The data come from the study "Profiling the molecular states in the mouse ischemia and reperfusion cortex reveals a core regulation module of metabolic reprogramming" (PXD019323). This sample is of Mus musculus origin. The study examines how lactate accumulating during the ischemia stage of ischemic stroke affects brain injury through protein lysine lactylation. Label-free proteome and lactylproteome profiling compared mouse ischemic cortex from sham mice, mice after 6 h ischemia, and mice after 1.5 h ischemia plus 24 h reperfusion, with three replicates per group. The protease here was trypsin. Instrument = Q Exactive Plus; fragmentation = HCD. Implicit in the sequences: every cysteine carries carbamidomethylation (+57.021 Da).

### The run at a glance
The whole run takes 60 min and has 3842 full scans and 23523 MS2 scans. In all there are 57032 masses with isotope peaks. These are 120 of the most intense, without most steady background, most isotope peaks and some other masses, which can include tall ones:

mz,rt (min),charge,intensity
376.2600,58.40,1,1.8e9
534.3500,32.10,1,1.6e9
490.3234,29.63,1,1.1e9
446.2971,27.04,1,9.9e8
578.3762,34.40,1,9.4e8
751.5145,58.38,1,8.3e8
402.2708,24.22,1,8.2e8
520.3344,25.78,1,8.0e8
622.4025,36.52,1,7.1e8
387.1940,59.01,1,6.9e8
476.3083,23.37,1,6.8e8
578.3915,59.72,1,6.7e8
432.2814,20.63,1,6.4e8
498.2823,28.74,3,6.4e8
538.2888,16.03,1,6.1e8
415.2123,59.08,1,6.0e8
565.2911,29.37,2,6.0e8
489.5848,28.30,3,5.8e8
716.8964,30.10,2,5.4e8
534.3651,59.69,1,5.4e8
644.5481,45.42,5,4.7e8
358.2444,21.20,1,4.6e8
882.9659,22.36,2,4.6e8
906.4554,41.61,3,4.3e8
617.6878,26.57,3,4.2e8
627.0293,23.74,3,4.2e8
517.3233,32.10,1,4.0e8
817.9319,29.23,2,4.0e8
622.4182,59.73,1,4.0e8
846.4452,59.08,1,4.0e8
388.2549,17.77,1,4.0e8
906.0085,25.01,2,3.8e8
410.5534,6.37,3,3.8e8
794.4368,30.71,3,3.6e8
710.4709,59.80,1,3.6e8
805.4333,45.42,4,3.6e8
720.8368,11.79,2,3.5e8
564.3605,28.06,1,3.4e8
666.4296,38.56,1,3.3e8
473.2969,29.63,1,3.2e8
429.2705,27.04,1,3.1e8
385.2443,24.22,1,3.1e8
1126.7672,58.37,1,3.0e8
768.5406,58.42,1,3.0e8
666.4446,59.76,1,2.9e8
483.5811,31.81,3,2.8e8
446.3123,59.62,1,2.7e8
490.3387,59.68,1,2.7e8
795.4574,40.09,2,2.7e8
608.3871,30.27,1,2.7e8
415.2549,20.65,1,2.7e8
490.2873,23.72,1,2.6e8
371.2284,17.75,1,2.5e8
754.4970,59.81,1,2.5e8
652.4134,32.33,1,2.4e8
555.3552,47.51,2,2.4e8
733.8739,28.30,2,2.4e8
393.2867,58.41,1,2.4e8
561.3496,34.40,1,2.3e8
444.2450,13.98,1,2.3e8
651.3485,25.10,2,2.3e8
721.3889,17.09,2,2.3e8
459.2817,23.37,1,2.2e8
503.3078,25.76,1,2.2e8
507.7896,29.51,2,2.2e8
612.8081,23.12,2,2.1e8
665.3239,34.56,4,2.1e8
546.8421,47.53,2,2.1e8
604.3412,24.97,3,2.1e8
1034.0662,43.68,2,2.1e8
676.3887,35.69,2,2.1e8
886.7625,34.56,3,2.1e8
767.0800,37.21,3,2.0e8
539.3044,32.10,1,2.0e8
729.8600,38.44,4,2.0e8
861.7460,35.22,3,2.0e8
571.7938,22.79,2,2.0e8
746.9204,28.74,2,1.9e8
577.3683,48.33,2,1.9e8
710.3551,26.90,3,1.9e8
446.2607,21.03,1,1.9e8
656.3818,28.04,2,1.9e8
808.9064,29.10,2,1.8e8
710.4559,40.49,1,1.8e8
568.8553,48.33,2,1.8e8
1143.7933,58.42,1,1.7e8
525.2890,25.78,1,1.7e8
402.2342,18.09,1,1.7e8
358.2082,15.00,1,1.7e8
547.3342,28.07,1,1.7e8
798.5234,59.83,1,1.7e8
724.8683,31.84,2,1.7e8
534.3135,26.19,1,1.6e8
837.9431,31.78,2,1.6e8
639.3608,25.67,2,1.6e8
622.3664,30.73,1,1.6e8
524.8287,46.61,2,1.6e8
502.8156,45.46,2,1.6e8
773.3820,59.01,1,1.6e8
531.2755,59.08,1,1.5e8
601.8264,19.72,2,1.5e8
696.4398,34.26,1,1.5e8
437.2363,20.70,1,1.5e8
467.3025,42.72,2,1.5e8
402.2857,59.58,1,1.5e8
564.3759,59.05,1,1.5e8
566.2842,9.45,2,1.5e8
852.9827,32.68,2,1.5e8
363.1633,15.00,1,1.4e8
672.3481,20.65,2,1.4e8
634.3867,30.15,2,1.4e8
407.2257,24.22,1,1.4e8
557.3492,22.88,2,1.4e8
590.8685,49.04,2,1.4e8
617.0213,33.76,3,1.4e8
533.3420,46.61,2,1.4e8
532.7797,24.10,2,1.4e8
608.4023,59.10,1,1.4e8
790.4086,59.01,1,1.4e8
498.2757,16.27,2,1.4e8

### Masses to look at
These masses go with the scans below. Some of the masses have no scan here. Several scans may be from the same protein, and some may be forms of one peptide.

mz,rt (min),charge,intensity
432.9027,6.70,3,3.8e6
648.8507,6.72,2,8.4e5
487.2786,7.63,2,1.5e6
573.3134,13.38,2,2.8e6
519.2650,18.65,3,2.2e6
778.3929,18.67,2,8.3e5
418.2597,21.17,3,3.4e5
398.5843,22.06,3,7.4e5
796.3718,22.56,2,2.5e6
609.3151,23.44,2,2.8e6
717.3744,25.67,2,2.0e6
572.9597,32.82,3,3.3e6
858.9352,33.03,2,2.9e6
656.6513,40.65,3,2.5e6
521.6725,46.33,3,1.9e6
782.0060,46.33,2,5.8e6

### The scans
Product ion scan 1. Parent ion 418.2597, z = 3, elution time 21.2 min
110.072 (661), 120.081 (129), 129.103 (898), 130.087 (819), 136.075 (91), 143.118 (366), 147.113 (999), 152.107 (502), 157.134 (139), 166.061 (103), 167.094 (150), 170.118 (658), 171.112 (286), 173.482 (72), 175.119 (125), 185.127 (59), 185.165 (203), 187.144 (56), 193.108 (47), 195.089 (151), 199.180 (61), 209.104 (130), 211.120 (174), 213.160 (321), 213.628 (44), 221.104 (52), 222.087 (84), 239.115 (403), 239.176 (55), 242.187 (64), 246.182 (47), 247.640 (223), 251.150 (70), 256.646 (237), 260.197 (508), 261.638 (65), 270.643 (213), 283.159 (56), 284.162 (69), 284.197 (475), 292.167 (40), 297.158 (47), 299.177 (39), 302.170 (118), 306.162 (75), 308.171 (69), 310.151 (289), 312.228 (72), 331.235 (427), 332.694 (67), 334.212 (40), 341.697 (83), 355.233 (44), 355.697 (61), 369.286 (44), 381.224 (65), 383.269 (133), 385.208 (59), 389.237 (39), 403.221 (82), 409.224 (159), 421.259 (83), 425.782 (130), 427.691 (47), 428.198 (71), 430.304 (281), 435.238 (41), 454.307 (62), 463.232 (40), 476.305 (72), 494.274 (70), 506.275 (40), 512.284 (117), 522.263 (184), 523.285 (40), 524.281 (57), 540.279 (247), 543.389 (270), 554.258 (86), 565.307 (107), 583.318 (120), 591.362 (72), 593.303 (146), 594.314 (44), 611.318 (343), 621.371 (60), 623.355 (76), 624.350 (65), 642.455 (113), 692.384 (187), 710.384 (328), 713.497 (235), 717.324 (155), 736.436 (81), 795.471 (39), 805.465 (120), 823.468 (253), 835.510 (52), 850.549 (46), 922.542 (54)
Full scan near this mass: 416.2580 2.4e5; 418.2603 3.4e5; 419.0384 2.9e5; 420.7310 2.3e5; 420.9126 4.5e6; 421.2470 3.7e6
Assignment: SK(hib)THAVLVALK [favoured, 70%]
Peak labels: 147.11 = y1 | 260.20 = y2 | 331.24 = y3 | 430.30 = y4 | 543.39 = y5 | 642.46 = y6 | 713.50 = y7 | 850.55 = y8 | 425.78 = y8²⁺ | 476.31 = y9²⁺ | 302.17 = b2 | 403.22 = b3 | 540.28 = b4 | 270.64 = b4²⁺ | 611.32 = b5 | 306.16 = b5²⁺ | 710.38 = b6 | 355.70 = b6²⁺ | 823.47 = b7 | 922.54 = b8 | 129.10 = y1-H2O | 130.09 = y1-NH3 | 242.19 = y2-H2O | 284.16 = b2-H2O | 385.21 = b3-H2O | 193.11 = b3-H2O²⁺ | 522.26 = b4-H2O | 261.64 = b4-H2O²⁺ | 593.30 = b5-H2O | 297.16 = b5-H2O²⁺ | 692.38 = b6-H2O | 805.47 = b7-H2O | 512.28 = a4 | 583.32 = a5 | 795.47 = a7 | 143.12 = AV-CO internal | 157.13 = AL-CO internal | 171.11 = AV internal | 185.13 = AL internal | 185.17 = VL-CO internal | 209.10 = HA internal | 211.12 = TH-CO internal | 213.16 = VL internal | 221.10 = TH-H2O internal | 239.12 = TH internal | 284.20 = AVL internal | 308.17 = HAV internal | 310.15 = THA internal | 312.23 = VLV internal | 383.27 = AVLV internal | 409.22 = THAV internal | 421.26 = HAVL internal | 524.28 = K(hib)THA internal | 110.07 = imm H

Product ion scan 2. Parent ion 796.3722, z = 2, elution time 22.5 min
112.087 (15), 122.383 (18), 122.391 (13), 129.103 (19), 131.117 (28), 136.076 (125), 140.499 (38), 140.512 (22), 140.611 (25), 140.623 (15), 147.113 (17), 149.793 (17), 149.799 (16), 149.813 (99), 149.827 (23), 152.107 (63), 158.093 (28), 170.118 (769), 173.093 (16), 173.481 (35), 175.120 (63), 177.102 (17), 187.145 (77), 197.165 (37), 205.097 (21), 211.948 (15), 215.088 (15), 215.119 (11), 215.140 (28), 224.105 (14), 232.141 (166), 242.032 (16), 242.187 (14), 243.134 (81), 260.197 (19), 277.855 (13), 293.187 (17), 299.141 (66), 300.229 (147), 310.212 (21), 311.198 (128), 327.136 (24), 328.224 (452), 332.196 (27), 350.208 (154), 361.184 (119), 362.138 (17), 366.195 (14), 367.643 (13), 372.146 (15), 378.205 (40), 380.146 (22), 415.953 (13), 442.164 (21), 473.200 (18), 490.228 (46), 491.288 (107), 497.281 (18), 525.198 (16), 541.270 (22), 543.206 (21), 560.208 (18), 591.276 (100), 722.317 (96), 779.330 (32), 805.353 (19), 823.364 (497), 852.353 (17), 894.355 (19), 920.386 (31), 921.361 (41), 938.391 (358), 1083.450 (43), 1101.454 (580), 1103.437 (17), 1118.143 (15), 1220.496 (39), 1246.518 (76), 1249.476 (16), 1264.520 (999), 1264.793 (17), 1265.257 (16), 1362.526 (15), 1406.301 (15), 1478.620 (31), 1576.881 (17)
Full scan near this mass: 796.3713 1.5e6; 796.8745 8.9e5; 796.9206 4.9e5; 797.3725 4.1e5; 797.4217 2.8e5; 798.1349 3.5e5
Assignment: LK(hib)YYDTMTEEGR [probable, 90%]
Peak labels: 175.12 = y1 | 232.14 = y2 | 361.18 = y3 | 490.23 = y4 | 591.28 = y5 | 722.32 = y6 | 823.36 = y7 | 938.39 = y8 | 1101.45 = y9 | 1264.52 = y10 | 328.22 = b2 | 491.29 = b3 | 158.09 = y1-NH3 | 473.20 = y4-NH3 | 805.35 = y7-H2O | 920.39 = y8-H2O | 921.36 = y8-NH3 | 1083.45 = y9-H2O | 1246.52 = y10-H2O | 310.21 = b2-H2O | 311.20 = b2-NH3 | 300.23 = a2 | 299.14 = YY-CO internal | 327.14 = YY internal | 350.21 = K(hib)Y-CO internal | 362.14 = MTE internal | 378.21 = K(hib)Y internal | 380.15 = YDT internal | 442.16 = YYD internal | 541.27 = K(hib)YY internal | 112.09 = imm R-NH3 | 136.08 = imm Y

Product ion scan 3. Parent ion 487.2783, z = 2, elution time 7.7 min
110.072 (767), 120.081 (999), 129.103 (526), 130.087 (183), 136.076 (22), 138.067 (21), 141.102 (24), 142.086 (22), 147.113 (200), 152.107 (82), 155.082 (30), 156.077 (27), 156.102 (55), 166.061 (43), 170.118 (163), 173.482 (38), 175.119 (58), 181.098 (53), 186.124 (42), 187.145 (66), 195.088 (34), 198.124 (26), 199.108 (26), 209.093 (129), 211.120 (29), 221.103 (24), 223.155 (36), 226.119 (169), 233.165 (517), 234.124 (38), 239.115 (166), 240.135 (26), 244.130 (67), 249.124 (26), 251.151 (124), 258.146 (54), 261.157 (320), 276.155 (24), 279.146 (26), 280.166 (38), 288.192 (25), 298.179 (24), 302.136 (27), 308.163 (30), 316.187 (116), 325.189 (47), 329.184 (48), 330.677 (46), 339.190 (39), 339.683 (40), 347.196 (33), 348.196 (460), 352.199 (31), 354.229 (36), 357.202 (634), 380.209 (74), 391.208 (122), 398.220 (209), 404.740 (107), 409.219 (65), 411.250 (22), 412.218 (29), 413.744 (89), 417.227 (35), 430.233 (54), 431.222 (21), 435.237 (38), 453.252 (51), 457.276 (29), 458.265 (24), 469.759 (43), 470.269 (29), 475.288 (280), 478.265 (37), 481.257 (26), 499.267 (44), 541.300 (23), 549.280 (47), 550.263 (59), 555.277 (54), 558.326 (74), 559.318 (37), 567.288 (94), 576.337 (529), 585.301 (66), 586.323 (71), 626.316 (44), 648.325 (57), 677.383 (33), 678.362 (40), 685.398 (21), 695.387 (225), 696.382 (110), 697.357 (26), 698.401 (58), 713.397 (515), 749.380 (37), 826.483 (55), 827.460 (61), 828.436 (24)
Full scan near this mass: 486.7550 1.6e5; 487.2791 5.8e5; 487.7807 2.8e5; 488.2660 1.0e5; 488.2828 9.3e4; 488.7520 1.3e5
Assignment: FLHTK(hib)NK [probable, 85%]
Peak labels: 147.11 = y1 | 475.29 = y3 | 576.34 = y4 | 826.48 = y6 | 413.74 = y6²⁺ | 398.22 = b3 | 499.27 = b4 | 713.40 = b5 | 357.20 = b5²⁺ | 129.10 = y1-H2O | 130.09 = y1-NH3 | 244.13 = y2-NH3 | 457.28 = y3-H2O | 458.27 = y3-NH3 | 558.33 = y4-H2O | 404.74 = y6-H2O²⁺ | 380.21 = b3-H2O | 481.26 = b4-H2O | 695.39 = b5-H2O | 348.20 = b5-H2O²⁺ | 233.17 = a2 | 211.12 = HT-CO internal | 221.10 = HT-H2O internal | 223.16 = LH-CO internal | 239.12 = HT internal | 251.15 = LH internal | 288.19 = TK(hib)-CO internal | 298.18 = TK(hib)-H2O internal | 316.19 = TK(hib) internal | 329.18 = K(hib)N internal | 352.20 = LHT internal | 412.22 = TK(hib)N-H2O internal | 430.23 = TK(hib)N internal | 567.29 = HTK(hib)N internal | 110.07 = imm H | 120.08 = imm F

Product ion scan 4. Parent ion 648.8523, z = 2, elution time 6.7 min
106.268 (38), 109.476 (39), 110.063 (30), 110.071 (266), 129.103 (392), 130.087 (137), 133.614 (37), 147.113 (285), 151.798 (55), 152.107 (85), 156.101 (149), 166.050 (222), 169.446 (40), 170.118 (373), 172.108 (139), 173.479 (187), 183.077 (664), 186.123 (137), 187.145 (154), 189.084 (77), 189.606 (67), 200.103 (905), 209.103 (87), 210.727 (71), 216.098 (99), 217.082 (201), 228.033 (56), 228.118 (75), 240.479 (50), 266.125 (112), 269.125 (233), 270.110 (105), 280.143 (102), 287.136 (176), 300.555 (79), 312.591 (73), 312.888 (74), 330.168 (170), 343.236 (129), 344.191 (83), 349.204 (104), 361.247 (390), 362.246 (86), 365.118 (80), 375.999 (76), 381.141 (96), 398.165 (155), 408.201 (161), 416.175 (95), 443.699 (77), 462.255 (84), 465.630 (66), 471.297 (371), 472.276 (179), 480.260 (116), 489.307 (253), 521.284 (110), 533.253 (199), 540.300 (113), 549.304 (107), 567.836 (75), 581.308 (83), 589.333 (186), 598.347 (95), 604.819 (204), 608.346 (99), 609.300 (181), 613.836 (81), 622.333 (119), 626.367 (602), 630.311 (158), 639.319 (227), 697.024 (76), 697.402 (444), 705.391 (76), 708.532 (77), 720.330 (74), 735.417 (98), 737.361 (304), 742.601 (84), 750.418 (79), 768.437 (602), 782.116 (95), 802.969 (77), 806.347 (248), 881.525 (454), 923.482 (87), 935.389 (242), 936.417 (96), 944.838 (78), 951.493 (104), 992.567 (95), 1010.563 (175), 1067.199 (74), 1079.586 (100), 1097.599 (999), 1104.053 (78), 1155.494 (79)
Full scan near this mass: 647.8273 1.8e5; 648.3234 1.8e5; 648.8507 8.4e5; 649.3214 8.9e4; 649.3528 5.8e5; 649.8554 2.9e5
Assignment: AQSELAAHQK(hib)K [probable, 90%]
Peak labels: 147.11 = y1 | 361.25 = y2 | 489.31 = y3 | 626.37 = y4 | 697.40 = y5 | 349.20 = y5²⁺ | 768.44 = y6 | 881.53 = y7 | 1010.56 = y8 | 1097.60 = y9 | 549.30 = y9²⁺ | 200.10 = b2 | 287.14 = b3 | 416.18 = b4 | 129.10 = y1-H2O | 130.09 = y1-NH3 | 343.24 = y2-H2O | 471.30 = y3-H2O | 472.28 = y3-NH3 | 992.57 = y8-H2O | 1079.59 = y9-H2O | 540.30 = y9-H2O²⁺ | 604.82 = y10-NH3²⁺ | 183.08 = b2-NH3 | 269.13 = b3-H2O | 270.11 = b3-NH3 | 398.17 = b4-H2O | 172.11 = a2 | 209.10 = AH internal | 216.10 = QS internal | 217.08 = SE internal | 266.13 = HQ internal | 280.14 = AAH internal | 330.17 = SEL internal | 408.20 = AAHQ internal | 480.26 = HQK(hib) internal | 110.07 = imm H

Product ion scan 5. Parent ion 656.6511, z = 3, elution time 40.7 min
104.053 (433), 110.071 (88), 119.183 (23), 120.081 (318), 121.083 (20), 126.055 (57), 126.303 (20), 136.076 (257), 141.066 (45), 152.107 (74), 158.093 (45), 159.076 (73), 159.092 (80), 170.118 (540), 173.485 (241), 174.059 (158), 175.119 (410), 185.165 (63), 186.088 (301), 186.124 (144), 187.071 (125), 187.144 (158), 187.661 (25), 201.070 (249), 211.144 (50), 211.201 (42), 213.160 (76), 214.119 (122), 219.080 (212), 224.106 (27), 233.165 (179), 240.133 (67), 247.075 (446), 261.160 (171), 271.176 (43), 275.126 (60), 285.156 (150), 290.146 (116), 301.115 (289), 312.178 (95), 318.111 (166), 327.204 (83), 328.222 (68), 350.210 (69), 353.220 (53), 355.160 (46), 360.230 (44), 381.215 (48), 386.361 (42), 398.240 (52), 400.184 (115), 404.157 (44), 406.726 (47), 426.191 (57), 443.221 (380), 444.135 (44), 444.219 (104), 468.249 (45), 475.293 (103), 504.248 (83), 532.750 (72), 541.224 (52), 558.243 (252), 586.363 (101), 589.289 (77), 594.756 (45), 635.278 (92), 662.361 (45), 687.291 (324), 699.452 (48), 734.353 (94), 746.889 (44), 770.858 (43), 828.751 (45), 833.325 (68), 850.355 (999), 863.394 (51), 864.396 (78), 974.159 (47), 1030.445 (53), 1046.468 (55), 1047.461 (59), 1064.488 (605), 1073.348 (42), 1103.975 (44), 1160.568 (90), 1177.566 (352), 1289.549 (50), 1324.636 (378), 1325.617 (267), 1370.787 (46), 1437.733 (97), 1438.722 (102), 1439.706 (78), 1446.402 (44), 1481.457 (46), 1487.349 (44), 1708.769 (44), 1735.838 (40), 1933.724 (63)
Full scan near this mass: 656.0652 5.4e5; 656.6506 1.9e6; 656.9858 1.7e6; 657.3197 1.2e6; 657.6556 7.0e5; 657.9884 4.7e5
Assignment: MDANVLFLK(hib)YEDMHR [probable, 90%]
Peak labels: 175.12 = y1 | 312.18 = y2 | 443.22 = y3 | 558.24 = y4 | 687.29 = y5 | 850.36 = y6 | 1064.49 = y7 | 532.75 = y7²⁺ | 1177.57 = y8 | 589.29 = y8²⁺ | 1324.64 = y9 | 1437.73 = y10 | 247.08 = b2 | 318.11 = b3 | 158.09 = y1-NH3 | 426.19 = y3-NH3 | 541.22 = y4-NH3 | 833.33 = y6-NH3 | 1046.47 = y7-H2O | 1047.46 = y7-NH3 | 219.08 = a2 | 159.08 = DA-CO internal | 185.17 = VL-CO internal | 186.09 = AN internal | 186.12 = NV-CO internal | 187.07 = DA internal | 213.16 = VL internal | 214.12 = NV internal | 233.17 = LF-CO internal | 261.16 = LF internal | 285.16 = ANV internal | 301.12 = DAN internal | 327.20 = NVL internal | 328.22 = LK(hib) internal | 360.23 = VLF internal | 398.24 = ANVL internal | 400.18 = DANV internal | 475.29 = FLK(hib) internal | 104.05 = imm M | 110.07 = imm H | 120.08 = imm F | 136.08 = imm Y | 121.08 = imm F iso1

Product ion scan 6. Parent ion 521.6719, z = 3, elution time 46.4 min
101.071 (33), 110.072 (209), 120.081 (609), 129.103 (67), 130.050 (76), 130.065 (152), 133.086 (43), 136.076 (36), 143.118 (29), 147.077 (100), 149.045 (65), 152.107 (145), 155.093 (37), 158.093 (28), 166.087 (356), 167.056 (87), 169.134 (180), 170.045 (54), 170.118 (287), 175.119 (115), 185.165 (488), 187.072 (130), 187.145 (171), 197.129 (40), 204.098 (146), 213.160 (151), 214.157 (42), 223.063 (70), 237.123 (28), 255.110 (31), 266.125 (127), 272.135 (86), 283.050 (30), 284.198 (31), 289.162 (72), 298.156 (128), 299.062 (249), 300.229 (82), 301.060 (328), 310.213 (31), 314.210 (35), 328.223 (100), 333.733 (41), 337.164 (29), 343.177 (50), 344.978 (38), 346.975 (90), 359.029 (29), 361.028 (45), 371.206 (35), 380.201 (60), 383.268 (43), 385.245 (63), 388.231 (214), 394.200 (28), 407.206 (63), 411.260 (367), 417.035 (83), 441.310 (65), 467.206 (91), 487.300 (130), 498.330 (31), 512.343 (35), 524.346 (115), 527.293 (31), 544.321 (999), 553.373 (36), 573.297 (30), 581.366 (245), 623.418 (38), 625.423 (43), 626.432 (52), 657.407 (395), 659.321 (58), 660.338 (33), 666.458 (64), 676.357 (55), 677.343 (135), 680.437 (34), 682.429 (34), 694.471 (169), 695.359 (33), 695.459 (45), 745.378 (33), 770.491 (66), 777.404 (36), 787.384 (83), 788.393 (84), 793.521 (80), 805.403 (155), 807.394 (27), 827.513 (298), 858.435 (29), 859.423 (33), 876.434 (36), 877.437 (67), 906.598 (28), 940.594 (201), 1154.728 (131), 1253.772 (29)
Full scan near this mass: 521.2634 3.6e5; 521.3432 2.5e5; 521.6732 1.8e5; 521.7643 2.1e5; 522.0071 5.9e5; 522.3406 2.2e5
Assignment: VIPVK(hib)LGIIGVVNR [probable, 90%]
Peak labels: 175.12 = y1 | 289.16 = y2 | 388.23 = y3 | 487.30 = y4 | 544.32 = y5 | 657.41 = y6 | 770.49 = y7 | 827.51 = y8 | 940.59 = y9 | 1154.73 = y10 | 213.16 = b2 | 310.21 = b3 | 623.42 = b5 | 793.52 = b7 | 906.60 = b8 | 158.09 = y1-NH3 | 272.14 = y2-NH3 | 371.21 = y3-NH3 | 527.29 = y5-NH3 | 185.17 = a2 | 284.20 = LGI internal | 383.27 = IIGV internal | 385.25 = K(hib)LG internal | 411.26 = PVK(hib) internal | 498.33 = K(hib)LGI internal | 524.35 = IPVK(hib) internal | 581.37 = PVK(hib)LG internal

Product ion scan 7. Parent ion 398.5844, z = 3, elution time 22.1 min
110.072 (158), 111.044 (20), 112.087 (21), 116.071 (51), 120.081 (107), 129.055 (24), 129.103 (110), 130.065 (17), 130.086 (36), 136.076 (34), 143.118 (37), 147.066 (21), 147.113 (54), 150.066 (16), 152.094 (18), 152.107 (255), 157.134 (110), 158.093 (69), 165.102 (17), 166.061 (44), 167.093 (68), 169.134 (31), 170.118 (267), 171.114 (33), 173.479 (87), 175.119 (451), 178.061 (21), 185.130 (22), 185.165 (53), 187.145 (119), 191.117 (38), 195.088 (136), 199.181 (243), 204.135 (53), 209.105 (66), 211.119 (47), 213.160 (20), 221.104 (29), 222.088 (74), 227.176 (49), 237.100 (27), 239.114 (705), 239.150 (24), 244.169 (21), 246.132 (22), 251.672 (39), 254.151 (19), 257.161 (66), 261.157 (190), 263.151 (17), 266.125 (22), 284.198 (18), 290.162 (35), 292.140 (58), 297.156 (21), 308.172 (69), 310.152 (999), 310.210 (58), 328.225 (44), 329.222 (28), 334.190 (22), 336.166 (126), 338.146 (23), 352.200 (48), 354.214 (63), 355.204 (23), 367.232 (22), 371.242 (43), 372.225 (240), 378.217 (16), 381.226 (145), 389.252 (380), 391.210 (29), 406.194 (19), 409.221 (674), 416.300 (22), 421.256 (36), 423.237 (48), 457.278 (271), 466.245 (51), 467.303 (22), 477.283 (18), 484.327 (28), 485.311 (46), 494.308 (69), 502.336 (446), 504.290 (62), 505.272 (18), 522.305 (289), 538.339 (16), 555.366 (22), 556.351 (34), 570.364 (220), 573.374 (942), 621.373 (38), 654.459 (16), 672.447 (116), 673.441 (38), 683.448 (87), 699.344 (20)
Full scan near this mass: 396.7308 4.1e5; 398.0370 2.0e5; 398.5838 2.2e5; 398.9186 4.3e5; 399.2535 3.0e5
Assignment: THAVLVALK(hib)R [probable, 90%]
Peak labels: 175.12 = y1 | 389.25 = y2 | 502.34 = y3 | 251.67 = y3²⁺ | 573.37 = y4 | 672.45 = y5 | 239.11 = b2 | 310.15 = b3 | 409.22 = b4 | 522.31 = b5 | 621.37 = b6 | 158.09 = y1-NH3 | 371.24 = y2-H2O | 372.23 = y2-NH3 | 484.33 = y3-H2O | 485.31 = y3-NH3 | 555.37 = y4-H2O | 556.35 = y4-NH3 | 538.34 = y9-NH3²⁺ | 221.10 = b2-H2O | 292.14 = b3-H2O | 391.21 = b4-H2O | 504.29 = b5-H2O | 211.12 = a2 | 381.23 = a4 | 494.31 = a5 | 143.12 = AV-CO internal | 157.13 = AL-CO internal | 171.11 = AV internal | 185.13 = AL internal | 185.17 = VL-CO internal | 209.11 = HA internal | 213.16 = VL internal | 284.20 = AVL internal | 308.17 = HAV internal | 328.23 = LK(hib) internal | 421.26 = HAVL internal | 110.07 = imm H | 112.09 = imm R-NH3

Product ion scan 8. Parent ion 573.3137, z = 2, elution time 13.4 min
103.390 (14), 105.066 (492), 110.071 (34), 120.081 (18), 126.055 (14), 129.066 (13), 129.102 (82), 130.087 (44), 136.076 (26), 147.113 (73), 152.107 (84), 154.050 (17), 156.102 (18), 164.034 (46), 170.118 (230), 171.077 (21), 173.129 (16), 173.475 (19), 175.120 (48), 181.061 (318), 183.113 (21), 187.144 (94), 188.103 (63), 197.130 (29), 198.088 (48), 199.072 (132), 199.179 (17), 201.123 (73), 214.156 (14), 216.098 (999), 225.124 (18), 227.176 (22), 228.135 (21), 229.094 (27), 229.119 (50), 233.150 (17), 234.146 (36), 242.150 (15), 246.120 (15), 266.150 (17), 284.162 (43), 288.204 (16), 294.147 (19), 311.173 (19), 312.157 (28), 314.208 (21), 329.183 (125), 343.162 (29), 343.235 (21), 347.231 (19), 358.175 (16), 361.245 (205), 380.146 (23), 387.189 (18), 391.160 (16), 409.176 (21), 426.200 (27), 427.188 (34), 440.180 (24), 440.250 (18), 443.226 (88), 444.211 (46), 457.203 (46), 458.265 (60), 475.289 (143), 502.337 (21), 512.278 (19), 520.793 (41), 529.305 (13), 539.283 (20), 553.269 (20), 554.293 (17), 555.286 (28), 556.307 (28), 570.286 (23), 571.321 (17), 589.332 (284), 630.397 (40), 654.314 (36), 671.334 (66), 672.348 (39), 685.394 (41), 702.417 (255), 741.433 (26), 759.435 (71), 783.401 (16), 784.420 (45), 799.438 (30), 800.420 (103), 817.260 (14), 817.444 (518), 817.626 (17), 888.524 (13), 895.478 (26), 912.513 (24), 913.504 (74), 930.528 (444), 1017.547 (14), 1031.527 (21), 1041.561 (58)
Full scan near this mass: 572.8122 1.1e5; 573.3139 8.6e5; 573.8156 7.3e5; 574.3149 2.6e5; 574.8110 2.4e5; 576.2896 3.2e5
Assignment: SQLDINNK(hib)K [probable, 90%]
Peak labels: 147.11 = y1 | 361.25 = y2 | 475.29 = y3 | 589.33 = y4 | 702.42 = y5 | 817.44 = y6 | 930.53 = y7 | 216.10 = b2 | 329.18 = b3 | 444.21 = b4 | 671.33 = b6 | 129.10 = y1-H2O | 130.09 = y1-NH3 | 343.24 = y2-H2O | 458.27 = y3-NH3 | 571.32 = y4-H2O | 685.39 = y5-NH3 | 799.44 = y6-H2O | 800.42 = y6-NH3 | 912.51 = y7-H2O | 913.50 = y7-NH3 | 1041.56 = y8-NH3 | 520.79 = y8-H2O²⁺ | 198.09 = b2-H2O | 199.07 = b2-NH3 | 311.17 = b3-H2O | 312.16 = b3-NH3 | 426.20 = b4-H2O | 427.19 = b4-NH3 | 539.28 = b5-H2O | 654.31 = b6-NH3 | 188.10 = a2 | 201.12 = LD-CO internal | 214.16 = QL-CO internal | 228.14 = IN internal | 229.09 = NN internal | 229.12 = LD internal | 242.15 = QL internal | 343.16 = DIN internal | 443.23 = NNK(hib) internal | 457.20 = DINN internal | 556.31 = INNK(hib) internal

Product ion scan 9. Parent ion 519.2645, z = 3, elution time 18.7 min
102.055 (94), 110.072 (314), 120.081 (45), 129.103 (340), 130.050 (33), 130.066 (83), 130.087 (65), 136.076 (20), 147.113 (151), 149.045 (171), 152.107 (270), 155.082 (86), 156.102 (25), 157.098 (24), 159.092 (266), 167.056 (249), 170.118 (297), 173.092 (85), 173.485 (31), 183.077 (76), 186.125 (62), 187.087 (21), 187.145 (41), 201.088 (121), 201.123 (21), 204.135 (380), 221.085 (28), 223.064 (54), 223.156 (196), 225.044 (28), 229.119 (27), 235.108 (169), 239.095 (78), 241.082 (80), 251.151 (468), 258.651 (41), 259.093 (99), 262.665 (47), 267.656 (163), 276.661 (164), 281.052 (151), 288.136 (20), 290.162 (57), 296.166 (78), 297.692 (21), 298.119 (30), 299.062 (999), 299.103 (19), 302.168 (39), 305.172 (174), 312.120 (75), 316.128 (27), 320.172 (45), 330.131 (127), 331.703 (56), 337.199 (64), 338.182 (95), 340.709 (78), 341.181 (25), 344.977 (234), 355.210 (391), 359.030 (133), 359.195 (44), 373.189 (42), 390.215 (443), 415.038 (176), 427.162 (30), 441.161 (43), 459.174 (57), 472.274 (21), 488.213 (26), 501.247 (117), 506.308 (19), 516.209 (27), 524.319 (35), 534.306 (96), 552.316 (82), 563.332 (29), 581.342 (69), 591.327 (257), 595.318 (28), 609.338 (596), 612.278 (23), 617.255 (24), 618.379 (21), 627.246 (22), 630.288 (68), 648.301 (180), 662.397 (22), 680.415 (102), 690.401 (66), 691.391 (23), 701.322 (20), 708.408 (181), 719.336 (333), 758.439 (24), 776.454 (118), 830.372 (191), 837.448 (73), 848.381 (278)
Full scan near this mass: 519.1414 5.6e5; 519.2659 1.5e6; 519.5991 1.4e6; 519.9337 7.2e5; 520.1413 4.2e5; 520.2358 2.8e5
Assignment: HLSK(hib)GVEAEEWGK [probable, 90%]
Peak labels: 147.11 = y1 | 204.14 = y2 | 390.22 = y3 | 648.30 = y5 | 719.34 = y6 | 848.38 = y7 | 251.15 = b2 | 338.18 = b3 | 552.32 = b4 | 276.66 = b4²⁺ | 609.34 = b5 | 305.17 = b5²⁺ | 708.41 = b6 | 837.45 = b7 | 129.10 = y1-H2O | 130.09 = y1-NH3 | 186.13 = y2-H2O | 373.19 = y3-NH3 | 501.25 = y4-H2O | 630.29 = y5-H2O | 701.32 = y6-H2O | 830.37 = y7-H2O | 320.17 = b3-H2O | 534.31 = b4-H2O | 267.66 = b4-H2O²⁺ | 591.33 = b5-H2O | 296.17 = b5-H2O²⁺ | 690.40 = b6-H2O | 223.16 = a2 | 524.32 = a4 | 581.34 = a5 | 680.42 = a6 | 157.10 = GV internal | 173.09 = EA-CO internal | 183.08 = EA-H2O internal | 201.09 = EA internal | 201.12 = LS internal | 229.12 = VE internal | 241.08 = EE-H2O internal | 259.09 = EE internal | 288.14 = EW-CO internal | 298.12 = EW-H2O internal | 312.12 = EAE-H2O internal | 316.13 = EW internal | 330.13 = EAE internal | 341.18 = SK(hib)G-H2O internal | 359.20 = SK(hib)G internal | 459.17 = EAEE internal | 472.27 = LSK(hib)G internal | 516.21 = AEEW internal | 102.06 = imm E | 110.07 = imm H | 159.09 = imm W

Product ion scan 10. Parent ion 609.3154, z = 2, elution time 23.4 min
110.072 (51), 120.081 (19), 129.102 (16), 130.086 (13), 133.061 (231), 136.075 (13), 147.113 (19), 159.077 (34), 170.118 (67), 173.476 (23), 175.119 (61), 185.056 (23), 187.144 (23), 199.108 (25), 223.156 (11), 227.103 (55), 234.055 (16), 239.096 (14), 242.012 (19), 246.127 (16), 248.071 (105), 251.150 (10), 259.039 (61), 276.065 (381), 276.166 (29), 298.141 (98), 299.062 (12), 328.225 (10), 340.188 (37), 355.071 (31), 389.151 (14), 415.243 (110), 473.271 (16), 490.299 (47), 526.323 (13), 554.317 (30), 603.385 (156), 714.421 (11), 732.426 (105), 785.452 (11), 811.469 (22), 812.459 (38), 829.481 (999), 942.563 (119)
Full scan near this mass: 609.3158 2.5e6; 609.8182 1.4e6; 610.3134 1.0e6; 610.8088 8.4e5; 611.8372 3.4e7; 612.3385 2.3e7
Assignment: DCLPELK(hib)TR [probable, 90%]
Peak labels: 175.12 = y1 | 276.17 = y2 | 490.30 = y3 | 603.39 = y4 | 732.43 = y5 | 829.48 = y6 | 415.24 = y6²⁺ | 942.56 = y7 | 276.07 = b2 | 389.15 = b3 | 473.27 = y3-NH3 | 714.42 = y5-H2O | 811.47 = y6-H2O | 812.46 = y6-NH3 | 248.07 = a2 | 199.11 = PE-CO internal | 227.10 = PE internal | 328.23 = LK(hib) internal | 340.19 = LPE internal | 554.32 = PELK(hib) internal

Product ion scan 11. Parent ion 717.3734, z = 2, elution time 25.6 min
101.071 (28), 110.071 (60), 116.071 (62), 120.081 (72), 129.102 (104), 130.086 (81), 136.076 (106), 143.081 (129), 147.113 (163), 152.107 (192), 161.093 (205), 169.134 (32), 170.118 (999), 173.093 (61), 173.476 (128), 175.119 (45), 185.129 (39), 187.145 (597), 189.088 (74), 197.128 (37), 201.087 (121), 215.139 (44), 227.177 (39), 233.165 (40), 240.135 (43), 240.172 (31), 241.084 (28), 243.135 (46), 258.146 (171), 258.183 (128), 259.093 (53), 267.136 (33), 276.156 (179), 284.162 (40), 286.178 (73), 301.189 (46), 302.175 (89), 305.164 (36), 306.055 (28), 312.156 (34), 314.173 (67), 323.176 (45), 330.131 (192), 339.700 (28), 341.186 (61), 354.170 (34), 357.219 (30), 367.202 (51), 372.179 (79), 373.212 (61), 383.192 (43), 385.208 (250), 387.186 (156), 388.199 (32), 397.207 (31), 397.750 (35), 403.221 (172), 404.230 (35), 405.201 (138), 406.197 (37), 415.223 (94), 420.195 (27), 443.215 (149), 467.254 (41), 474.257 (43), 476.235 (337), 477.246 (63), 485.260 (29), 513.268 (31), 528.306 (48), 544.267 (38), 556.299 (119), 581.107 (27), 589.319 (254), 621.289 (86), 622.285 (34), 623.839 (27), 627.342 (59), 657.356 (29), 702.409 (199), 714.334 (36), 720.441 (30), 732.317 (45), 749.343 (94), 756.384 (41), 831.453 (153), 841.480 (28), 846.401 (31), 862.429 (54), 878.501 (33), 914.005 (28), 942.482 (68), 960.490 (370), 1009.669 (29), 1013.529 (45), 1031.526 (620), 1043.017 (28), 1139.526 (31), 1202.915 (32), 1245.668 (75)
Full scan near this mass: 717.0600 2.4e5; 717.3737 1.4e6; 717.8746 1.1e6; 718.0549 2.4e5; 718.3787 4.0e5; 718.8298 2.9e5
Assignment: TSK(hib)AEELLAEEK [probable, 90%]
Peak labels: 147.11 = y1 | 276.16 = y2 | 405.20 = y3 | 476.24 = y4 | 589.32 = y5 | 702.41 = y6 | 831.45 = y7 | 960.49 = y8 | 1031.53 = y9 | 1245.67 = y10 | 189.09 = b2 | 403.22 = b3 | 474.26 = b4 | 129.10 = y1-H2O | 130.09 = y1-NH3 | 258.15 = y2-H2O | 387.19 = y3-H2O | 942.48 = y8-H2O | 1013.53 = y9-H2O | 385.21 = b3-H2O | 714.33 = b6-H2O | 161.09 = a2 | 314.17 = LAE internal | 330.13 = AEE internal | 372.18 = EEL internal | 373.21 = SK(hib)A internal | 397.21 = K(hib)AE-H2O internal | 415.22 = K(hib)AE internal | 443.22 = AEEL internal | 485.26 = EELL internal

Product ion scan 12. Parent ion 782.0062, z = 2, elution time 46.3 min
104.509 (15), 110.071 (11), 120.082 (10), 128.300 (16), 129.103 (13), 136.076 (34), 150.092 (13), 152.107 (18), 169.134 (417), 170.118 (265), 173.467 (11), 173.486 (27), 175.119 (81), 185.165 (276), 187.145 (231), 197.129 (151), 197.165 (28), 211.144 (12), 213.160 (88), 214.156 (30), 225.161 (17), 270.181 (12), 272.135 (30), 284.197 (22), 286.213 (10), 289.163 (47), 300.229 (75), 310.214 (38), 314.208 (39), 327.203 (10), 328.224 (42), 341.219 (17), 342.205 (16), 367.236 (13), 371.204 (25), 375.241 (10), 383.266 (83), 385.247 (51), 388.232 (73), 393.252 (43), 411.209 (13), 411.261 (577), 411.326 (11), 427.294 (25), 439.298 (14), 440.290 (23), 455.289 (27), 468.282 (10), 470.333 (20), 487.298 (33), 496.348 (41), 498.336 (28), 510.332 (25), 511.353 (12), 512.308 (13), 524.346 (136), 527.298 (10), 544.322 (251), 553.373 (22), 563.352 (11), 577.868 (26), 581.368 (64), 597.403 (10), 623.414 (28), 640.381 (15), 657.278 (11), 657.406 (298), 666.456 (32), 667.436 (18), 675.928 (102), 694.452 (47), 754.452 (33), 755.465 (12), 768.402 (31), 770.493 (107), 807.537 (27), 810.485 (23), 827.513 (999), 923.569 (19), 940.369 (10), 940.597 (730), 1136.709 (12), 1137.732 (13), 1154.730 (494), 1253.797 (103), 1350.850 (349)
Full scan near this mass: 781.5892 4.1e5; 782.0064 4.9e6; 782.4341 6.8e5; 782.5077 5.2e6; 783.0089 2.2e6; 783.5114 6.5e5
Same neutral mass as scan 6, in a different charge state and at about the same time. The peaks in common include that scan's y3, y4, y5, y6, y7, y8, y9 and y10.
Assignment: VIPVK(hib)LGIIGVVNR [probable, 90%]
Peak labels: 175.12 = y1 | 289.16 = y2 | 388.23 = y3 | 487.30 = y4 | 544.32 = y5 | 657.41 = y6 | 770.49 = y7 | 827.51 = y8 | 940.60 = y9 | 1154.73 = y10 | 577.87 = y10²⁺ | 1253.80 = y11 | 1350.85 = y12 | 675.93 = y12²⁺ | 213.16 = b2 | 310.21 = b3 | 623.41 = b5 | 272.14 = y2-NH3 | 371.20 = y3-NH3 | 527.30 = y5-NH3 | 640.38 = y6-NH3 | 810.49 = y8-NH3 | 923.57 = y9-NH3 | 185.17 = a2 | 169.13 = PV-CO internal | 197.13 = PV internal | 211.14 = IP internal | 270.18 = IGV internal | 284.20 = LGI internal | 286.21 = VK(hib)-CO internal | 300.23 = K(hib)L-CO internal | 314.21 = VK(hib) internal | 328.22 = K(hib)L internal | 341.22 = GIIG internal | 383.27 = IIGV internal | 385.25 = K(hib)LG internal | 411.26 = PVK(hib) internal | 427.29 = VK(hib)L internal | 524.35 = IPVK(hib) internal | 581.37 = PVK(hib)LG internal | 694.45 = PVK(hib)LGI internal

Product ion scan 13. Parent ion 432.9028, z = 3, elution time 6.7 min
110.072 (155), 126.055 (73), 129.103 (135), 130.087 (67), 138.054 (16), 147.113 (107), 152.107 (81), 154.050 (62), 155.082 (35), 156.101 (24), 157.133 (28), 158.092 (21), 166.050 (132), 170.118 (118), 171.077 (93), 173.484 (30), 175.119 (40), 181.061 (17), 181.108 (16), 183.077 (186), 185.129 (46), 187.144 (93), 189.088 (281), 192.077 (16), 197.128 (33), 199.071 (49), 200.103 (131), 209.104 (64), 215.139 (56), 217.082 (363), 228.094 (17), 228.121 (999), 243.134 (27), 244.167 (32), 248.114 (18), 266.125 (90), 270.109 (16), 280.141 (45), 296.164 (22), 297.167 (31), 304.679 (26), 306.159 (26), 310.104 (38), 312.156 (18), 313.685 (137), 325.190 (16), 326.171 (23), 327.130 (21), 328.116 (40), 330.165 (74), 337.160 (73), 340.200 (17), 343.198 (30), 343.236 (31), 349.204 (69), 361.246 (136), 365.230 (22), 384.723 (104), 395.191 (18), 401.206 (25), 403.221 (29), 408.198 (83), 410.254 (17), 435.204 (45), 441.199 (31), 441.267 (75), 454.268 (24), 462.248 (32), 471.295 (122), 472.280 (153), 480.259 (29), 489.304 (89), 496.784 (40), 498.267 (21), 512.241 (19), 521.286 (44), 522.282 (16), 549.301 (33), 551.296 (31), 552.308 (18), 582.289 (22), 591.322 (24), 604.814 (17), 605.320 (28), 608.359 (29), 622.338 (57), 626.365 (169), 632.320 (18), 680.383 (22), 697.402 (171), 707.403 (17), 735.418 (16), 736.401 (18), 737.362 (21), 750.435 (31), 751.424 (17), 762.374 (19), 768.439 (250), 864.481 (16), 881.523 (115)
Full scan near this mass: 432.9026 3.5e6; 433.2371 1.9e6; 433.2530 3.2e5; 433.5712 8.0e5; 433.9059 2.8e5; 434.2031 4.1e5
The same neutral mass as scan 4, at another charge and at about the same time. The peaks in common include that scan's y2, y3, y4, y5, y5²⁺, y6, y7 and y9²⁺.
Assignment: AQSELAAHQK(hib)K [probable, 90%]
Peak labels: 147.11 = y1 | 361.25 = y2 | 489.30 = y3 | 626.37 = y4 | 313.69 = y4²⁺ | 697.40 = y5 | 349.20 = y5²⁺ | 768.44 = y6 | 384.72 = y6²⁺ | 881.52 = y7 | 441.27 = y7²⁺ | 549.30 = y9²⁺ | 200.10 = b2 | 129.10 = y1-H2O | 130.09 = y1-NH3 | 343.24 = y2-H2O | 471.30 = y3-H2O | 472.28 = y3-NH3 | 496.78 = y8-H2O²⁺ | 604.81 = y10-NH3²⁺ | 183.08 = b2-NH3 | 270.11 = b3-NH3 | 512.24 = b5-NH3 | 582.29 = b6-H2O | 280.14 = AAH internal | 312.16 = SEL-H2O internal | 330.17 = SEL internal | 337.16 = AHQ internal | 401.21 = SELA internal | 408.20 = AAHQ internal | 480.26 = HQK(hib) internal | 551.30 = AHQK(hib) internal | 110.07 = imm H

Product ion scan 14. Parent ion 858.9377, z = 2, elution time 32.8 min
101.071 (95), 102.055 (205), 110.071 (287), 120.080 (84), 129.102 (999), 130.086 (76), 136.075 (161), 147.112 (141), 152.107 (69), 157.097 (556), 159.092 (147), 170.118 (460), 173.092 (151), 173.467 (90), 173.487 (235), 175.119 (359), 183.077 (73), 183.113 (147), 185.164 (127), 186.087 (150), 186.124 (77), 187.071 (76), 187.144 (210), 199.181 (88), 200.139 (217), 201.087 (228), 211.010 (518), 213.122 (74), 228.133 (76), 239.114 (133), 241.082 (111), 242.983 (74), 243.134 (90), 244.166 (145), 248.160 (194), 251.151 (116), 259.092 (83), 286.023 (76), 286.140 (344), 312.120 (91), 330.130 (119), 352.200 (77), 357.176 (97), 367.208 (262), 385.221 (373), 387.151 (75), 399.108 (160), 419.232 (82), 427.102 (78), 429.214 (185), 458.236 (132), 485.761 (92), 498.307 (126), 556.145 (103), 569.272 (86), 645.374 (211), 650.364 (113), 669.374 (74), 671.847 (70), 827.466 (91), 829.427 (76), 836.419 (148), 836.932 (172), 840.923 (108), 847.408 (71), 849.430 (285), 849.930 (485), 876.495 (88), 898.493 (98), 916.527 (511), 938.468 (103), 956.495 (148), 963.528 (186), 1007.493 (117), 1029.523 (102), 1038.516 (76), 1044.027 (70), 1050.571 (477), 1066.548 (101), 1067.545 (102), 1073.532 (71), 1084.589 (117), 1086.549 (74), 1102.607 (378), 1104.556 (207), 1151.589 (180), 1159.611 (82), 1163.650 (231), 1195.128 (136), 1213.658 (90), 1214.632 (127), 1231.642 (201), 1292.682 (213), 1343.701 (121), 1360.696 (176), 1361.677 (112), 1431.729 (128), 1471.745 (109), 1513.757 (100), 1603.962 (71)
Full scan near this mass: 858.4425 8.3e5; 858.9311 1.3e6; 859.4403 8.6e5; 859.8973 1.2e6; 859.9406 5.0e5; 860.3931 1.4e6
Assignment: GVEAEEWGK(hib)FLHTK [probable, 90%]
Peak labels: 147.11 = y1 | 248.16 = y2 | 385.22 = y3 | 498.31 = y4 | 645.37 = y5 | 916.53 = y7 | 1102.61 = y8 | 1231.64 = y9 | 1360.70 = y10 | 1431.73 = y11 | 157.10 = b2 | 286.14 = b3 | 357.18 = b4 | 130.09 = y1-NH3 | 367.21 = y3-H2O | 1084.59 = y8-H2O | 1214.63 = y9-NH3 | 671.85 = y10-H2O²⁺ | 129.10 = a2 | 849.93 = p-H2O²⁺ | 312.12 = EAE-H2O internal | 330.13 = EAE internal | 352.20 = LHT internal | 419.23 = GK(hib)F internal | 102.06 = imm E | 110.07 = imm H | 120.08 = imm F | 159.09 = imm W

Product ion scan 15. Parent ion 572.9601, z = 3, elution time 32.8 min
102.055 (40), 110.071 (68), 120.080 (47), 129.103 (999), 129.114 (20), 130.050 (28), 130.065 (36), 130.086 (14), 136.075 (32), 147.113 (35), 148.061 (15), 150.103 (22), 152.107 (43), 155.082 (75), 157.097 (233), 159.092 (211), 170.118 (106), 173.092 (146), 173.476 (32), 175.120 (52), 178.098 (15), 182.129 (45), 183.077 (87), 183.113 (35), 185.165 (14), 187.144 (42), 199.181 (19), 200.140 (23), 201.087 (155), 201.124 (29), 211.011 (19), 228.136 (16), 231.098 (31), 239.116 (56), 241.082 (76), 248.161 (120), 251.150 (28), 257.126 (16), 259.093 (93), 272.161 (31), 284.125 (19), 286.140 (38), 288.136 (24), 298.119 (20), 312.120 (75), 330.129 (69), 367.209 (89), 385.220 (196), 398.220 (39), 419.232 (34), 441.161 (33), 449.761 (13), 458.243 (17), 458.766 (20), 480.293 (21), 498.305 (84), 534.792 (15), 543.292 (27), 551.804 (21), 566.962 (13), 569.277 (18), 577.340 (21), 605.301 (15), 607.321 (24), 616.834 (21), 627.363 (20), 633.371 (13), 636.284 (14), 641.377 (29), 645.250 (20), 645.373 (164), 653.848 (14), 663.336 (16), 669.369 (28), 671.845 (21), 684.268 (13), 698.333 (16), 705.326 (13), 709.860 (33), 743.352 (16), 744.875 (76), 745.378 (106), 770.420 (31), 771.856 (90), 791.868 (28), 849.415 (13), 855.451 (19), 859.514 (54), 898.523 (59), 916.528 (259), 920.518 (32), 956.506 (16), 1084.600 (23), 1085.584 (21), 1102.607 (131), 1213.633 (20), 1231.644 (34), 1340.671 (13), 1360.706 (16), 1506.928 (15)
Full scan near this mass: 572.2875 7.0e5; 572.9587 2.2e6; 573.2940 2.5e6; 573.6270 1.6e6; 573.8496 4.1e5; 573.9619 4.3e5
The same neutral mass as scan 14, in a different charge state and at about the same time. Recurring here: that scan's y2, y3, y4, y5, y7, y8, y9 and y10.
Assignment: GVEAEEWGK(hib)FLHTK [probable, 90%]
Peak labels: 147.11 = y1 | 248.16 = y2 | 385.22 = y3 | 498.31 = y4 | 645.37 = y5 | 859.51 = y6 | 916.53 = y7 | 458.77 = y7²⁺ | 1102.61 = y8 | 551.80 = y8²⁺ | 1231.64 = y9 | 1360.71 = y10 | 157.10 = b2 | 286.14 = b3 | 130.09 = y1-NH3 | 367.21 = y3-H2O | 480.29 = y4-H2O | 627.36 = y5-H2O | 898.52 = y7-H2O | 449.76 = y7-H2O²⁺ | 1084.60 = y8-H2O | 1085.58 = y8-NH3 | 543.29 = y8-NH3²⁺ | 1213.63 = y9-H2O | 607.32 = y9-H2O²⁺ | 671.85 = y10-H2O²⁺ | 129.10 = a2 | 566.96 = p-H2O³⁺ | 173.09 = EA-CO internal | 183.08 = EA-H2O internal | 201.09 = EA internal | 231.10 = EE-CO internal | 239.12 = HT internal | 241.08 = EE-H2O internal | 251.15 = LH internal | 259.09 = EE internal | 272.16 = GK(hib) internal | 312.12 = EAE-H2O internal | 330.13 = EAE internal | 398.22 = FLH internal | 419.23 = GK(hib)F internal | 458.24 = WGK(hib) internal | 102.06 = imm E | 110.07 = imm H | 120.08 = imm F | 159.09 = imm W

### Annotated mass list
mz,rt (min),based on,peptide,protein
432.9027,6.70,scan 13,AQSELAAHQK(hib)K,Psma1
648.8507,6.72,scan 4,AQSELAAHQK(hib)K,Psma1
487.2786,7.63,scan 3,FLHTK(hib)NK,Dnm1l
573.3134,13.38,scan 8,SQLDINNK(hib)K,Dnm1l
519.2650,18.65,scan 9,HLSK(hib)GVEAEEWGK,a variant or close relative of Dnm1l
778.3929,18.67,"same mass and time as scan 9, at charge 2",HLSK(hib)GVEAEEWGK,a variant or close relative of Dnm1l
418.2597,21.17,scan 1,SK(hib)THAVLVALK (uncertain),"Psma1, if the peptide is right"
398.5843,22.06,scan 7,THAVLVALK(hib)R,Psma1
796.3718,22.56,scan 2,LK(hib)YYDTMTEEGR,Slc24a2
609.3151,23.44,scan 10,DCLPELK(hib)TR,Dnm1l
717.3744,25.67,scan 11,TSK(hib)AEELLAEEK,Dnm1l
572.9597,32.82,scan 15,GVEAEEWGK(hib)FLHTK,Dnm1l
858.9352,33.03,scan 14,GVEAEEWGK(hib)FLHTK,Dnm1l
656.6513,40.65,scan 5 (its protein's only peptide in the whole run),MDANVLFLK(hib)YEDMHR,Sult4a1 (rests on one peptide)
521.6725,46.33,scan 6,VIPVK(hib)LGIIGVVNR,Dnm1l
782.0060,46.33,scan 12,VIPVK(hib)LGIIGVVNR,Dnm1l

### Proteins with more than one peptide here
- Scans 3, 6, 8, 9, 10, 11, 12, 14 and 15: 7 peptides of Dynamin-1-like protein (Dnm1l, Q8K1M6) or of its close relatives.
- Scans 4, 7 and 13: 2 peptides of Proteasome subunit alpha type-1 (Psma1, Q9R1P4). These scans cover residues 42-62 of its 263 residues. Scan 1 may belong here too.